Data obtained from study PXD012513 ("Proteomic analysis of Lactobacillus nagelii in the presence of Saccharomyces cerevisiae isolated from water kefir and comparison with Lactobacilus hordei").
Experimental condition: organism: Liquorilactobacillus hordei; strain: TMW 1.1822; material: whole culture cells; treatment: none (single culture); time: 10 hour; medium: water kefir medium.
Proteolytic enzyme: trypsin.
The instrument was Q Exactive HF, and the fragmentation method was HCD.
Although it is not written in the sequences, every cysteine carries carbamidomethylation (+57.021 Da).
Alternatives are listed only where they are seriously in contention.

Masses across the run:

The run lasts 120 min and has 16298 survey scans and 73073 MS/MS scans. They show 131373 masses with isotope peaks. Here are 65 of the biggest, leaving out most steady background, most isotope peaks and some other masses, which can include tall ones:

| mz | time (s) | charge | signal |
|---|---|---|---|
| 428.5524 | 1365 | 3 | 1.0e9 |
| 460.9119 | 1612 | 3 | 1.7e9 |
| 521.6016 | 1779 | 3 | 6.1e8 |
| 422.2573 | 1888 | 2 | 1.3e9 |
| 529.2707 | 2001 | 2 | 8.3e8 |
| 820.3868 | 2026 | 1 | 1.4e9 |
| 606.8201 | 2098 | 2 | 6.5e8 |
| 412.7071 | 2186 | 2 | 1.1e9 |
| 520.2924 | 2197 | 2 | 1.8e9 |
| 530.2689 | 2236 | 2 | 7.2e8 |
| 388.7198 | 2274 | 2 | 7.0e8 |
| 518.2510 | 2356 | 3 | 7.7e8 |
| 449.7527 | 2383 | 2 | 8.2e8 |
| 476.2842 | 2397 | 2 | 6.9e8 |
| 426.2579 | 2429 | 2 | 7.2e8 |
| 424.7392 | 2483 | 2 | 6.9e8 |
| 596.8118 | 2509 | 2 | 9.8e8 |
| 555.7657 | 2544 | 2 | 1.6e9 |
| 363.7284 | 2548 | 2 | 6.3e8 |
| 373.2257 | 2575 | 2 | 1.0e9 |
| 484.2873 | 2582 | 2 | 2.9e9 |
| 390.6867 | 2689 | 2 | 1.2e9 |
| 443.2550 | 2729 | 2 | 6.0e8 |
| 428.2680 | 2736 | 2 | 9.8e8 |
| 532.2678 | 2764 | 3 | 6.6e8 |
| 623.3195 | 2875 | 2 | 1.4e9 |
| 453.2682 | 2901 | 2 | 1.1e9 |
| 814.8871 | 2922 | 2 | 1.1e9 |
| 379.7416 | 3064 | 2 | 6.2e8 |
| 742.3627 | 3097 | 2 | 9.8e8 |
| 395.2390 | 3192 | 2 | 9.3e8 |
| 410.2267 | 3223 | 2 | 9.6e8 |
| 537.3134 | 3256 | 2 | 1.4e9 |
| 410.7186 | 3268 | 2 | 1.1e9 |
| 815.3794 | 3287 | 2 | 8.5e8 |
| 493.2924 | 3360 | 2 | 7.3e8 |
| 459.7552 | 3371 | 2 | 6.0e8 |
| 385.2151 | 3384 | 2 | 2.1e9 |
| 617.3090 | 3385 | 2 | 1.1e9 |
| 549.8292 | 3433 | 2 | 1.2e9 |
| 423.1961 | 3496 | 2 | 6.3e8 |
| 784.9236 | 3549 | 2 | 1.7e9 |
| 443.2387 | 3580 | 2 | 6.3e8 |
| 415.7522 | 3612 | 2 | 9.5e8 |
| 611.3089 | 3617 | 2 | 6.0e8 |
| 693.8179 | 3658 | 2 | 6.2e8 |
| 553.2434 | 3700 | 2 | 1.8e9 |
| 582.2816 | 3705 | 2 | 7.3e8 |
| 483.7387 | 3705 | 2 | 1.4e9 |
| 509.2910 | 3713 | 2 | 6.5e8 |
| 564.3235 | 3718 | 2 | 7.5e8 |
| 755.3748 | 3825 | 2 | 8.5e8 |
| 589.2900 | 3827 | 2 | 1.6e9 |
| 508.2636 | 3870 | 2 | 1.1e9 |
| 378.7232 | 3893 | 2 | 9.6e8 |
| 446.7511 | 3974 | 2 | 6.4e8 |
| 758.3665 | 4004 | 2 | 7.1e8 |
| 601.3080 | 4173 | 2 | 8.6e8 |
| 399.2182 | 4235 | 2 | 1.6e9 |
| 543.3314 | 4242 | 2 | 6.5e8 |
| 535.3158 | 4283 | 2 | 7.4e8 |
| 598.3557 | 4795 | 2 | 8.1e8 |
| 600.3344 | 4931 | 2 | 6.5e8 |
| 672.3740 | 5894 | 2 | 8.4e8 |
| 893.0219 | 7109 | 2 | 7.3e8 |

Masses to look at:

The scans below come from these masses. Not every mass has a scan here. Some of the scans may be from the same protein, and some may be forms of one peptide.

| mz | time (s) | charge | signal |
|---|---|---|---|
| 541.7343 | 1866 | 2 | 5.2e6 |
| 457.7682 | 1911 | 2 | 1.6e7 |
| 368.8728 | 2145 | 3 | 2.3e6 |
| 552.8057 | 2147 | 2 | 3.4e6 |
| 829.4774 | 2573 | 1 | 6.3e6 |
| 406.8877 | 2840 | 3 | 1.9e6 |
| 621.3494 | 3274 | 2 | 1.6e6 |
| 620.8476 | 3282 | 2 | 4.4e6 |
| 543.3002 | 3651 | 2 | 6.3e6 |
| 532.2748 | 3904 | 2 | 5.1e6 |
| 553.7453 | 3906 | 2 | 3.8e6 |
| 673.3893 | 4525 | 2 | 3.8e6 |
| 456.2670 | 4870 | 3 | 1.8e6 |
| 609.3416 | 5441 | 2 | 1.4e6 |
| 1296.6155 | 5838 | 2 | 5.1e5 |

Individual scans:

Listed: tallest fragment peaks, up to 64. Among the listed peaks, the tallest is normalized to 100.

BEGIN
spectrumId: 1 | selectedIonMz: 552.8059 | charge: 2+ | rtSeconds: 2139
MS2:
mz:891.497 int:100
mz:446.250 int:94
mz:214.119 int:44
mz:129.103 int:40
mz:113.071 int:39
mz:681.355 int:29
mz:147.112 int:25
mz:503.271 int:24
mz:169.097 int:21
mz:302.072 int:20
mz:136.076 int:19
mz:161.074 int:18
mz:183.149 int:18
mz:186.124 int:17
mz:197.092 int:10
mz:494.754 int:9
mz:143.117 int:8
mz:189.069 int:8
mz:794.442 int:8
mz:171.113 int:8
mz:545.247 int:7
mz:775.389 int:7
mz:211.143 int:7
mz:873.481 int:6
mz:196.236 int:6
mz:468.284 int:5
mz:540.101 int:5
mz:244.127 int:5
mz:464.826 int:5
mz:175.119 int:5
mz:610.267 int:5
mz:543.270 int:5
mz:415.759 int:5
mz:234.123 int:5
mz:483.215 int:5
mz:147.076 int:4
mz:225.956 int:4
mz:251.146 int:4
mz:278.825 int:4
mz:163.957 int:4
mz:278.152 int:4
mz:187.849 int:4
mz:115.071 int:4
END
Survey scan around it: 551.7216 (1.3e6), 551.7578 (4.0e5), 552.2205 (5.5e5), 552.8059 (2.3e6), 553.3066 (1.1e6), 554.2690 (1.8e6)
ID: VNPLKENYK
Conf.: very strong, 98%
Close rivals: -
Interpreted peaks:
| m/z | ion |
|---|---|
| 147.112 | y1 |
| 681.355 | y5 |
| 794.442 | y6 |
| 891.497 | y7 |
| 446.250 | y7 2+ |
| 503.271 | y8 2+ |
| 214.119 | b2 |
| 129.103 | y1-H2O |
| 873.481 | y7-H2O |
| 494.754 | y8-NH3 2+ |
| 197.092 | b2-NH3 |
| 186.124 | a2 |
| 183.149 | internal-PL-CO |
| 211.143 | internal-PL |
| 468.284 | internal-PLKE |
| 136.076 | imm. Y |

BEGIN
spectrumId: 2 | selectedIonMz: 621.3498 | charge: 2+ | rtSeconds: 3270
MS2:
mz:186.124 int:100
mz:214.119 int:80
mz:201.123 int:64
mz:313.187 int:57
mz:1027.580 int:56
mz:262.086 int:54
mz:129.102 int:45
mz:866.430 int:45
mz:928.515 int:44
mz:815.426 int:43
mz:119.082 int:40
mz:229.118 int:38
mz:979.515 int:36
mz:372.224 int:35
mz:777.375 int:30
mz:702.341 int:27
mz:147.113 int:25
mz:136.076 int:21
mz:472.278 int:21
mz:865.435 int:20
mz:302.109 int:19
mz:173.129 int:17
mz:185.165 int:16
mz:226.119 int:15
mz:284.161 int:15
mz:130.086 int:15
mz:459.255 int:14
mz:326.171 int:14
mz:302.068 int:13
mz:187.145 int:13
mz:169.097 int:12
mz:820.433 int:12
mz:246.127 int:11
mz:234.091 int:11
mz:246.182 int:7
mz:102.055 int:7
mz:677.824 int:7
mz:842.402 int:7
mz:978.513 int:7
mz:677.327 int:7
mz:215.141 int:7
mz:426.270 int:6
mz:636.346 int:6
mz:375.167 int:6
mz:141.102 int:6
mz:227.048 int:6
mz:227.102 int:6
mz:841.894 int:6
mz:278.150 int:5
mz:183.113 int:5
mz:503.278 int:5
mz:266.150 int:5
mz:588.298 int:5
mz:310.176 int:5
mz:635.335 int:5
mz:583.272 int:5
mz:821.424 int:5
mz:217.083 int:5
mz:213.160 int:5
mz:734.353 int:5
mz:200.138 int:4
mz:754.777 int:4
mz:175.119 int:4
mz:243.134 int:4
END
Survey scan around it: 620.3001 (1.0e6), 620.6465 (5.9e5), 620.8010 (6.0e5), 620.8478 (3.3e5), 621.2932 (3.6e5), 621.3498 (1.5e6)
ID: NVVILNESPQK picked at isotope +1
Conf.: very strong, 99%
Close rivals: -
Interpreted peaks:
| m/z | ion |
|---|---|
| 147.113 | y1 |
| 372.224 | y3 |
| 459.255 | y4 |
| 588.298 | y5 |
| 702.341 | y6 |
| 815.426 | y7 |
| 928.515 | y8 |
| 1027.580 | y9 |
| 214.119 | b2 |
| 313.187 | b3 |
| 426.270 | b4 |
| 129.102 | y1-H2O |
| 130.086 | y1-NH3 |
| 186.124 | a2 |
| 185.165 | internal-VI-CO |
| 213.160 | internal-VI |
| 217.083 | internal-ES |
| 226.119 | internal-PQ |
| 102.055 | imm. E |

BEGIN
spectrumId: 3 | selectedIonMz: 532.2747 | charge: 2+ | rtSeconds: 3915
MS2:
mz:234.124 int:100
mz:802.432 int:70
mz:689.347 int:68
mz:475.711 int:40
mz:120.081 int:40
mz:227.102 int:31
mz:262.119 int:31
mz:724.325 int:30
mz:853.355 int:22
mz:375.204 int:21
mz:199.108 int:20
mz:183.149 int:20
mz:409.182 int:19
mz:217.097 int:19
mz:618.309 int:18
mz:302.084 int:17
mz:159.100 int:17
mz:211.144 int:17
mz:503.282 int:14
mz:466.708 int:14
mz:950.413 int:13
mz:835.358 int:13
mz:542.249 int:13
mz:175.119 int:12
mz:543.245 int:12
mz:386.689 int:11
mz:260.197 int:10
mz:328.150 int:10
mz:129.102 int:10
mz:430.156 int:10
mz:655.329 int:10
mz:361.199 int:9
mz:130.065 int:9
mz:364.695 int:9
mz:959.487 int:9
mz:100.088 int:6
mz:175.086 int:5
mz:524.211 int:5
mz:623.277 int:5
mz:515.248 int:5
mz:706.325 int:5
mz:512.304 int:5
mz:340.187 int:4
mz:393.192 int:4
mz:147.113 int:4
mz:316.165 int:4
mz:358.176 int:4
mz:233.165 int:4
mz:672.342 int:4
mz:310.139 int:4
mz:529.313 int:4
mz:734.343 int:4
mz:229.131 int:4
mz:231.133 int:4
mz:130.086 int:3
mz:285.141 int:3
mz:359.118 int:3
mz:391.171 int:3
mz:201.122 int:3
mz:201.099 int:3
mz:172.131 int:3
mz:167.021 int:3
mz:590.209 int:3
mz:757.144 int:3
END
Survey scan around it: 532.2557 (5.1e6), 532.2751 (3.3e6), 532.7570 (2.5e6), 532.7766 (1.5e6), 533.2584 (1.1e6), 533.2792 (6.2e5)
ID: NFLADNELK
Conf.: very strong, 99%
Close rivals: -
Interpreted peaks:
| m/z | ion |
|---|---|
| 147.113 | y1 |
| 260.197 | y2 |
| 503.282 | y4 |
| 618.309 | y5 |
| 689.347 | y6 |
| 802.432 | y7 |
| 262.119 | b2 |
| 375.204 | b3 |
| 129.102 | y1-H2O |
| 130.086 | y1-NH3 |
| 358.176 | b3-NH3 |
| 234.124 | a2 |
| 359.118 | internal-DNE |
| 430.156 | internal-ADNE |
| 120.081 | imm. F |

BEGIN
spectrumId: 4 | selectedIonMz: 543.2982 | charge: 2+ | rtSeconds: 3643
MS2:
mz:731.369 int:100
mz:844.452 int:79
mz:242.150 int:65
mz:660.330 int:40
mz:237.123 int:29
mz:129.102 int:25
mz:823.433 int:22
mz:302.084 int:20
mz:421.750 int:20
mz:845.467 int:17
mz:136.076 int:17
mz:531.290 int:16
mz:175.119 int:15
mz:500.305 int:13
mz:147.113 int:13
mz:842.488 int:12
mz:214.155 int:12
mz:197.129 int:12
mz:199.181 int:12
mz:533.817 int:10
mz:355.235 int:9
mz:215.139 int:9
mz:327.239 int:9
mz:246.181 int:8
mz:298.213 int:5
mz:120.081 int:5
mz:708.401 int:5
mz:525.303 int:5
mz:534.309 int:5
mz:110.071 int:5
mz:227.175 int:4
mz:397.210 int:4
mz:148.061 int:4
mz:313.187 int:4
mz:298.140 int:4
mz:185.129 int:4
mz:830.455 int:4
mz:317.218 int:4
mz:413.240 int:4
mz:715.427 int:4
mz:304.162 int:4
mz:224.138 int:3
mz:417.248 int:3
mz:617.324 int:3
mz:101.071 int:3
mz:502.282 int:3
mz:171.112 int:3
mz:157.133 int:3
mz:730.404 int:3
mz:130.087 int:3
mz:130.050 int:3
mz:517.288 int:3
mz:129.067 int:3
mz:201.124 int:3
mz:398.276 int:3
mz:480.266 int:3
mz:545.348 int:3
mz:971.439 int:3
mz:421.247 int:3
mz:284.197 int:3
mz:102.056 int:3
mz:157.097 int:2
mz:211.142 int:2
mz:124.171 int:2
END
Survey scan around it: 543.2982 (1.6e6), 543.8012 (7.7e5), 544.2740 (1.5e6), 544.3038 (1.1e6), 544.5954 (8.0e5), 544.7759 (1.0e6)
ID: AGILAENIER
Conf.: very strong, 99%
Close rivals: -
Interpreted peaks:
| m/z | ion |
|---|---|
| 175.119 | y1 |
| 304.162 | y2 |
| 417.248 | y3 |
| 531.290 | y4 |
| 660.330 | y5 |
| 731.369 | y6 |
| 844.452 | y7 |
| 129.067 | b2 |
| 242.150 | b3 |
| 355.235 | b4 |
| 224.138 | b3-H2O |
| 101.071 | a2 |
| 214.155 | a3 |
| 327.239 | a4 |
| 157.133 | internal-LA-CO |
| 171.112 | internal-GI |
| 185.129 | internal-LA |
| 199.181 | internal-IL-CO |
| 227.175 | internal-IL |
| 284.197 | internal-GIL |
| 298.213 | internal-ILA |
| 102.056 | imm. E |

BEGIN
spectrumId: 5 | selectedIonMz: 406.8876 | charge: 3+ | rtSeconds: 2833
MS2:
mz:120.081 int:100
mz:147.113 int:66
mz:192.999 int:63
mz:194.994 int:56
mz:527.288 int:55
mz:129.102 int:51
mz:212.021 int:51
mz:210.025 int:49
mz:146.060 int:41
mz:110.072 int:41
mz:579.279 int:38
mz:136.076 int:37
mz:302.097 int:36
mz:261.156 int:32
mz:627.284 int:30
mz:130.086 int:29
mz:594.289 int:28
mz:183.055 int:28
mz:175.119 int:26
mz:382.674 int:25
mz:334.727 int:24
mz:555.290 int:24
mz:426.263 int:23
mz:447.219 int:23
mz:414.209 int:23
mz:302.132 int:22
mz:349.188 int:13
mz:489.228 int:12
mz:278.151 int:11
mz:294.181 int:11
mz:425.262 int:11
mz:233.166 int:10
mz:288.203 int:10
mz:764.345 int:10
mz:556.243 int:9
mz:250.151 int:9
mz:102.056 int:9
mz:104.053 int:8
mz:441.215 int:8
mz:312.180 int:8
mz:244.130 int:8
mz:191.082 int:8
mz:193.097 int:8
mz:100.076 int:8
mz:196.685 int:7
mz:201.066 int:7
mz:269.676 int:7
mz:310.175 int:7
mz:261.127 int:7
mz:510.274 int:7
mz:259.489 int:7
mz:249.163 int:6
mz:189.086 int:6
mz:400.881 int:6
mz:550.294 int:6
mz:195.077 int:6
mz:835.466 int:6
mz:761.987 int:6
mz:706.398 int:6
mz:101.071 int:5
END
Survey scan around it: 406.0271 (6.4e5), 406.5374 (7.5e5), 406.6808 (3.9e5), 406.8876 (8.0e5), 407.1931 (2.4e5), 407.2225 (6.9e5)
ID: QREILTEAMK
Conf.: strong, 95%
Close rivals: -
Interpreted peaks:
| m/z | ion |
|---|---|
| 147.113 | y1 |
| 278.151 | y2 |
| 349.188 | y3 |
| 579.279 | y5 |
| 414.209 | b3 |
| 527.288 | b4 |
| 129.102 | y1-H2O |
| 130.086 | y1-NH3 |
| 261.127 | y2-NH3 |
| 312.180 | b5-NH3 2+ |
| 101.071 | a1 |
| 400.881 | parent-H2O 3+ |
| 302.132 | internal-TEA |
| 102.056 | imm. E |
| 104.053 | imm. M |

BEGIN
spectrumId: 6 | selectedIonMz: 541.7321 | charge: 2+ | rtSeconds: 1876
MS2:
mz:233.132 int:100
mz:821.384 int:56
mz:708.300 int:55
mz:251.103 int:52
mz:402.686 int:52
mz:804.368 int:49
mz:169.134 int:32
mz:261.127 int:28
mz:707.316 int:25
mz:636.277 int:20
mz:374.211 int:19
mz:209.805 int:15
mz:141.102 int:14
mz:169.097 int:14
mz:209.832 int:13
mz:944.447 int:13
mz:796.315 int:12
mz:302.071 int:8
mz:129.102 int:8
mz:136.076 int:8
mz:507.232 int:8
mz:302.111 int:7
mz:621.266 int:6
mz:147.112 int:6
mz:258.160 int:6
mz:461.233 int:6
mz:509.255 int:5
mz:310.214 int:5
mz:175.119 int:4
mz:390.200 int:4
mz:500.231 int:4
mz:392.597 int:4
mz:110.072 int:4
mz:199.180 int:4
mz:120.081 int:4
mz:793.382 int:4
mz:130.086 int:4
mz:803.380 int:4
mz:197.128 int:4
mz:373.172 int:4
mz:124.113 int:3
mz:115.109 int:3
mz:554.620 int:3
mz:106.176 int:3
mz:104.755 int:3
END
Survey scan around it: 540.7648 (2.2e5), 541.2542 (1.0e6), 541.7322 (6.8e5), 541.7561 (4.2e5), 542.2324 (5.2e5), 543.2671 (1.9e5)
ID: DYPAECATR
Conf.: strong, 95%
Close rivals: -
Interpreted peaks:
| m/z | ion |
|---|---|
| 175.119 | y1 |
| 507.232 | y4 |
| 636.277 | y5 |
| 707.316 | y6 |
| 804.368 | y7 |
| 402.686 | y7 2+ |
| 258.160 | y2-H2O |
| 251.103 | a2 |
| 136.076 | imm. Y |
Probably co-isolated: M(ox)IISCANEK (2+, m/z 541.25): y1 147.112, b2 261.127, b3 374.211, y3 390.200, y4 461.233, y5 621.266, y6 708.300, y7 821.384

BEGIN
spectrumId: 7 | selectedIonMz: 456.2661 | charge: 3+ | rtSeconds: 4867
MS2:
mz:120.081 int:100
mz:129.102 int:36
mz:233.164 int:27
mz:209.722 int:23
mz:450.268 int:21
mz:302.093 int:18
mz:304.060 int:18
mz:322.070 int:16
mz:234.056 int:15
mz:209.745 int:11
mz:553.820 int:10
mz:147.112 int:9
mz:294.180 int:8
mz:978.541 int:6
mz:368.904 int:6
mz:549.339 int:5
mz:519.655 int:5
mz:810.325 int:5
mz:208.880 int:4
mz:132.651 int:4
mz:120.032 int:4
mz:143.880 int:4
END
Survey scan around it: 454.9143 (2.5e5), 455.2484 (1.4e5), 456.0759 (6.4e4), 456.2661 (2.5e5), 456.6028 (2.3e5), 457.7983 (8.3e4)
ID: FIKPGFQVGVFK
Conf.: strong, 95%
Close rivals: -
Interpreted peaks:
| m/z | ion |
|---|---|
| 147.112 | y1 |
| 294.180 | y2 |
| 450.268 | y4 |
| 549.339 | y5 |
| 978.541 | y9 |
| 553.820 | y10 2+ |
| 129.102 | y1-H2O |
| 233.164 | a2 |
| 120.081 | imm. F |

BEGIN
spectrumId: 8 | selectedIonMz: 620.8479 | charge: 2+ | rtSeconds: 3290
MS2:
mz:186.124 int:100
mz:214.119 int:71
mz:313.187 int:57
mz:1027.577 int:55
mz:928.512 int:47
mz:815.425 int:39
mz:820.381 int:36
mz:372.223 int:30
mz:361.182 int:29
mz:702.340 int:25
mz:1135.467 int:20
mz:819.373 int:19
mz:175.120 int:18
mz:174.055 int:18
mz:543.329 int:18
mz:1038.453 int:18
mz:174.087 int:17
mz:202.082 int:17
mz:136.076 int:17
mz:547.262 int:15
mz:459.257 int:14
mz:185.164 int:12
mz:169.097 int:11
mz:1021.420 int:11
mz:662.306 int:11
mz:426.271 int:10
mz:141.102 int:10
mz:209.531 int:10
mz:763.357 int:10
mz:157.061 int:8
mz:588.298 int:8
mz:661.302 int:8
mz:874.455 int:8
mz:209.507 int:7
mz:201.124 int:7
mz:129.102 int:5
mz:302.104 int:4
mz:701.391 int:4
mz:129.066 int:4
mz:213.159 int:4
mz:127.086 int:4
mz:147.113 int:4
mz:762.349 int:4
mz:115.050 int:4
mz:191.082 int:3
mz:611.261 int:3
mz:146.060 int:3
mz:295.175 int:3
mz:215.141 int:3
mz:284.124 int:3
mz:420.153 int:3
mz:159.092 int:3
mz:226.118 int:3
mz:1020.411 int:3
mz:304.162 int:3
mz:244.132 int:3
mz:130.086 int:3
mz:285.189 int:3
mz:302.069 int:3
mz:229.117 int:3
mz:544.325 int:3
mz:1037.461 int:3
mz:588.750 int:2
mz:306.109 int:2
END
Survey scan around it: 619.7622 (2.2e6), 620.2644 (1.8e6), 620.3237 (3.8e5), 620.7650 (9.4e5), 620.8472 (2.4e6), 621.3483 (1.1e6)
ID: NVVILNESPQK
Conf.: very strong, 99%
Close rivals: -
Interpreted peaks:
| m/z | ion |
|---|---|
| 147.113 | y1 |
| 372.223 | y3 |
| 459.257 | y4 |
| 588.298 | y5 |
| 702.340 | y6 |
| 815.425 | y7 |
| 928.512 | y8 |
| 1027.577 | y9 |
| 214.119 | b2 |
| 313.187 | b3 |
| 426.271 | b4 |
| 129.102 | y1-H2O |
| 130.086 | y1-NH3 |
| 295.175 | b3-H2O |
| 186.124 | a2 |
| 285.189 | a3 |
| 185.164 | internal-VI-CO |
| 213.159 | internal-VI |
| 226.118 | internal-PQ |

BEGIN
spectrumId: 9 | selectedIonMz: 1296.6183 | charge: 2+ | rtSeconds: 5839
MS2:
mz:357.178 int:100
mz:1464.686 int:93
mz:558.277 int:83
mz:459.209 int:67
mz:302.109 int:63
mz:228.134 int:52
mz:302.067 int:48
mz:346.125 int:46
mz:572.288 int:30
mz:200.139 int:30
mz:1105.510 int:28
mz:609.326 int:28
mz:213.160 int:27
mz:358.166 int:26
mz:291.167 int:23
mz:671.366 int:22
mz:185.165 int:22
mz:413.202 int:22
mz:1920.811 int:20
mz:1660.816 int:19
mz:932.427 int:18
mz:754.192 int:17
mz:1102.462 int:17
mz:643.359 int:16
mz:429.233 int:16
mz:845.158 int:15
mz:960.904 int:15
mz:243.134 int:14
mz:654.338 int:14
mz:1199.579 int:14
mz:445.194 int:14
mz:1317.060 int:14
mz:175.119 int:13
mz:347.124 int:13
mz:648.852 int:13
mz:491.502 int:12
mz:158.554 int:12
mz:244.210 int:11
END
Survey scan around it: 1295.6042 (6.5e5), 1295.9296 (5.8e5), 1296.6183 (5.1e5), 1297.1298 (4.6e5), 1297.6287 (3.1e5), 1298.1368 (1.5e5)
ID: NIEYPLDSPVPYVSTGYYGSVSGK
Conf.: moderate, 80%
Close rivals: -
Interpreted peaks:
| m/z | ion |
|---|---|
| 291.167 | y3 |
| 1105.510 | y11 |
| 1464.686 | y14 |
| 1660.816 | y16 |
| 228.134 | b2 |
| 357.178 | b3 |
| 932.427 | b8 |
| 200.139 | a2 |
| 413.202 | internal-PLDS |
| 609.326 | internal-PLDSPV |

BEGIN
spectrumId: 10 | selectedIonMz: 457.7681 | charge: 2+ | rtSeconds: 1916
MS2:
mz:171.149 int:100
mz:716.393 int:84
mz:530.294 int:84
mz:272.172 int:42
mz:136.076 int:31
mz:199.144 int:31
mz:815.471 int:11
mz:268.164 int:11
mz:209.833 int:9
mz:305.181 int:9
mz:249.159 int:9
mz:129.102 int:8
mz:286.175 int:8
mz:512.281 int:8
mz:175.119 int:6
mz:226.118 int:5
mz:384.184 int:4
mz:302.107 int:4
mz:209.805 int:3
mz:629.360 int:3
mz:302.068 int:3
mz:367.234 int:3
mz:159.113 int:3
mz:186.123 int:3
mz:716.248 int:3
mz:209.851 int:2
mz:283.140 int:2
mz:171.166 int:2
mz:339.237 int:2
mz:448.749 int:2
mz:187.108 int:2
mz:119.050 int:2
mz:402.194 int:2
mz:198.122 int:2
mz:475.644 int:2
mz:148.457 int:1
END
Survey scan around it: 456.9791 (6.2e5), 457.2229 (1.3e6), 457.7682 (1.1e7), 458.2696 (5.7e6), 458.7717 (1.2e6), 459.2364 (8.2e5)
ID: VVSVPQGTK
Conf.: very strong, 99%
Close rivals: -
Interpreted peaks:
| m/z | ion |
|---|---|
| 305.181 | y3 |
| 530.294 | y5 |
| 629.360 | y6 |
| 716.393 | y7 |
| 815.471 | y8 |
| 199.144 | b2 |
| 286.175 | b3 |
| 129.102 | y1-H2O |
| 512.281 | y5-H2O |
| 268.164 | b3-H2O |
| 367.234 | b4-H2O |
| 171.149 | a2 |
| 159.113 | internal-VS-CO |
| 187.108 | internal-VS |
| 198.122 | internal-PQ-CO |
| 226.118 | internal-PQ |
| 283.140 | internal-PQG |

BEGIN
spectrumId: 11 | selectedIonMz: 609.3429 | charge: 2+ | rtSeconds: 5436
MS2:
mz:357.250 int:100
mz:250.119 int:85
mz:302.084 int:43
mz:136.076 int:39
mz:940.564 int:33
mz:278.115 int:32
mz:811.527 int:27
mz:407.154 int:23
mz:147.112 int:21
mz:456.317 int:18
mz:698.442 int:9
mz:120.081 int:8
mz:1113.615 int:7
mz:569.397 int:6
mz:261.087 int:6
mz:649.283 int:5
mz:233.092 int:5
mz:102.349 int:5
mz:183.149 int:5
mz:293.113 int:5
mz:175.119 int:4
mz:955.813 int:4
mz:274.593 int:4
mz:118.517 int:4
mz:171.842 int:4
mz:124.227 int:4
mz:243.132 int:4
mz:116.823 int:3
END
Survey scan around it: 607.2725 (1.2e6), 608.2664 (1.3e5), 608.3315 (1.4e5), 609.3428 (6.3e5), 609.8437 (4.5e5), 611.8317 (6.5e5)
ID: NYELELVPIK
Conf.: very strong, 99%
Close rivals: -
Interpreted peaks:
| m/z | ion |
|---|---|
| 147.112 | y1 |
| 357.250 | y3 |
| 456.317 | y4 |
| 569.397 | y5 |
| 698.442 | y6 |
| 811.527 | y7 |
| 940.564 | y8 |
| 278.115 | b2 |
| 407.154 | b3 |
| 649.283 | b5 |
| 261.087 | b2-NH3 |
| 250.119 | a2 |
| 243.132 | internal-EL |
| 293.113 | internal-YE |
| 136.076 | imm. Y |

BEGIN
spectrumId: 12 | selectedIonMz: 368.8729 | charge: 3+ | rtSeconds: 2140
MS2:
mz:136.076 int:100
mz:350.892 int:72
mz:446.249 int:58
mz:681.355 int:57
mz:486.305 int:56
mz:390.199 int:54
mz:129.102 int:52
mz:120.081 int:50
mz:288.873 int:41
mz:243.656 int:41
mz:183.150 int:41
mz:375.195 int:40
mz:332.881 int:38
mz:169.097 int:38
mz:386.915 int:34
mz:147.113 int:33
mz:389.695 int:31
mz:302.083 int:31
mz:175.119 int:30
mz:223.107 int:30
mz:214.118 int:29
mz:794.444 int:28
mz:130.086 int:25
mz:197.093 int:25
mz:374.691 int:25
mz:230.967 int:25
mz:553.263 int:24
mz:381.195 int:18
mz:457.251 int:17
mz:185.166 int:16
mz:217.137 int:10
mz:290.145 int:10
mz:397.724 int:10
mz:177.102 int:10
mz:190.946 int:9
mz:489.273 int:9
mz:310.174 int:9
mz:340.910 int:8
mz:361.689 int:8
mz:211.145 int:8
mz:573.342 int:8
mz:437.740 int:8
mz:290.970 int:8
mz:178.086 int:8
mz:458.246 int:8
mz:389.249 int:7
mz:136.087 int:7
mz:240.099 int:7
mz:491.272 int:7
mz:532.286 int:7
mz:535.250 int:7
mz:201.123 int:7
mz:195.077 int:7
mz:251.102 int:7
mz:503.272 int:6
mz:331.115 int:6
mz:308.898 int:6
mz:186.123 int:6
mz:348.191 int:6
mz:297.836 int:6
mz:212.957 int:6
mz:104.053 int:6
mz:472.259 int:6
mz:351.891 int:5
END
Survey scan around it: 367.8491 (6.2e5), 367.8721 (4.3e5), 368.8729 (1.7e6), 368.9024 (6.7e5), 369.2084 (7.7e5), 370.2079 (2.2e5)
Same neutral mass as scan 1, at another charge and at about the same time. Recurring here: scan 1's b2, y1, y5, y6, y7 2+ and y8 2+.
ID: VNPLKENYK
Conf.: very strong, 99%
Close rivals: -
Interpreted peaks:
| m/z | ion |
|---|---|
| 147.113 | y1 |
| 310.174 | y2 |
| 553.263 | y4 |
| 681.355 | y5 |
| 794.444 | y6 |
| 397.724 | y6 2+ |
| 446.249 | y7 2+ |
| 297.836 | y7 3+ |
| 503.272 | y8 2+ |
| 214.118 | b2 |
| 129.102 | y1-H2O |
| 130.086 | y1-NH3 |
| 535.250 | y4-H2O |
| 437.740 | y7-NH3 2+ |
| 197.093 | b2-NH3 |
| 186.123 | a2 |
| 136.076 | imm. Y |

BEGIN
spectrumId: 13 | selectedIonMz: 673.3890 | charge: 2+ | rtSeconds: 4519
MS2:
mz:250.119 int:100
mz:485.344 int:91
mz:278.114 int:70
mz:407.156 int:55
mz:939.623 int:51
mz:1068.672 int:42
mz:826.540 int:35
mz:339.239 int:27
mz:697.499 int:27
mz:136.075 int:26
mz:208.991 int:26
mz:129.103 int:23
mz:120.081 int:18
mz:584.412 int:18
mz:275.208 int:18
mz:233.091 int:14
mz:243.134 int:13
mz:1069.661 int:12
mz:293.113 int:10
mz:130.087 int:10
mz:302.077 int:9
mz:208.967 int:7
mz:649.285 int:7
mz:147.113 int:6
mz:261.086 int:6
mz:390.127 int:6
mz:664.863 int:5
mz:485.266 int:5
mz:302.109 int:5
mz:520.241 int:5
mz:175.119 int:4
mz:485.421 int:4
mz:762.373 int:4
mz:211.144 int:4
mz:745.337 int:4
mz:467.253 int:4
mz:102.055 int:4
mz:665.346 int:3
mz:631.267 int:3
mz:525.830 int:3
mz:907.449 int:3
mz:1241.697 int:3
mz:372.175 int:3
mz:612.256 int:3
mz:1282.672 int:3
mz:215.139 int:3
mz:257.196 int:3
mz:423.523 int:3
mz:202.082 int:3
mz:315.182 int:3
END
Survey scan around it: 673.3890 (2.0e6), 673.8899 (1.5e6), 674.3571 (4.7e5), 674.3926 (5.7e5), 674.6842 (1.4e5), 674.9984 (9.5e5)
Compared with scan 11, the neutral mass is about 128.09 Da heavier. Recurring here: scan 11's b2, b3, b5 and y1. Shifted by that mass: scan 11's y3 to 485.344 (y4 here), y4 to 584.412 (y5 here), y5 to 697.499 (y6 here), y6 to 826.540 (y7 here), y7 to 939.623 (y8 here).
ID: NYELELVPIKK
Conf.: very strong, 99%
Close rivals: -
Interpreted peaks:
| m/z | ion |
|---|---|
| 147.113 | y1 |
| 275.208 | y2 |
| 485.344 | y4 |
| 584.412 | y5 |
| 697.499 | y6 |
| 826.540 | y7 |
| 939.623 | y8 |
| 1068.672 | y9 |
| 278.114 | b2 |
| 407.156 | b3 |
| 520.241 | b4 |
| 649.285 | b5 |
| 762.373 | b6 |
| 129.103 | y1-H2O |
| 130.087 | y1-NH3 |
| 257.196 | y2-H2O |
| 525.830 | y9-H2O 2+ |
| 261.086 | b2-NH3 |
| 390.127 | b3-NH3 |
| 631.267 | b5-H2O |
| 745.337 | b6-NH3 |
| 250.119 | a2 |
| 211.144 | internal-PI |
| 215.139 | internal-EL-CO |
| 243.134 | internal-EL |
| 293.113 | internal-YE |
| 339.239 | internal-PIK |
| 372.175 | internal-ELE |
| 102.055 | imm. E |
| 136.075 | imm. Y |

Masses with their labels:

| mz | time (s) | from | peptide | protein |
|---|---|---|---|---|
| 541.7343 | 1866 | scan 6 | DYPAECATR | RNA methyltransferase (A0A3S6QNN4) |
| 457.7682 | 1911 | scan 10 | VVSVPQGTK | purK |
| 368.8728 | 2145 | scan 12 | VNPLKENYK | RNA methyltransferase (A0A3S6QNN4) |
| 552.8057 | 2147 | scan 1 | VNPLKENYK | RNA methyltransferase (A0A3S6QNN4) |
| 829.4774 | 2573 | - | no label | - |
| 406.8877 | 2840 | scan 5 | QREILTEAMK | RNA methyltransferase (A0A3S6QNN4) |
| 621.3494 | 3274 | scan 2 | NVVILNESPQK picked at isotope +1 | RNA methyltransferase (A0A3S6QNN4) |
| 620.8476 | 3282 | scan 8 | NVVILNESPQK | RNA methyltransferase (A0A3S6QNN4) |
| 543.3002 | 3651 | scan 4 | AGILAENIER | RNA methyltransferase (A0A3S6QNN4) |
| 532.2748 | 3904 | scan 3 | NFLADNELK | purK |
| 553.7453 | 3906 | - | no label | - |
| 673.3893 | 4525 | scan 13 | NYELELVPIKK | RNA methyltransferase (A0A3S6QNN4) |
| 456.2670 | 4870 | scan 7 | FIKPGFQVGVFK | RNA methyltransferase (A0A3S6QNN4) |
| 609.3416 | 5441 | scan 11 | NYELELVPIK | RNA methyltransferase (A0A3S6QNN4) |
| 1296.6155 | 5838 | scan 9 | NIEYPLDSPVPYVSTGYYGSVSGK (uncertain) | RNA methyltransferase (A0A3S6QNN4), if the peptide is right |

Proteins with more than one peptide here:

- Scans 1, 2, 4, 5, 6, 7, 8, 11, 12 and 13: 8 peptides of RNA methyltransferase (BSQ49_04770, A0A3S6QNN4, Liquorilactobacillus hordei). These scans cover residues 36-44, 133-142, 147-157, 194-212, 242-252 and 368-379 of its 461 residues. Scan 9 may belong here too.
- Scans 3 and 10: 2 peptides of N5-carboxyaminoimidazole ribonucleotide synthase (purK, A0A3S6QN33, Liquorilactobacillus hordei). These scans cover residues 129-137 and 150-158 of its 411 residues.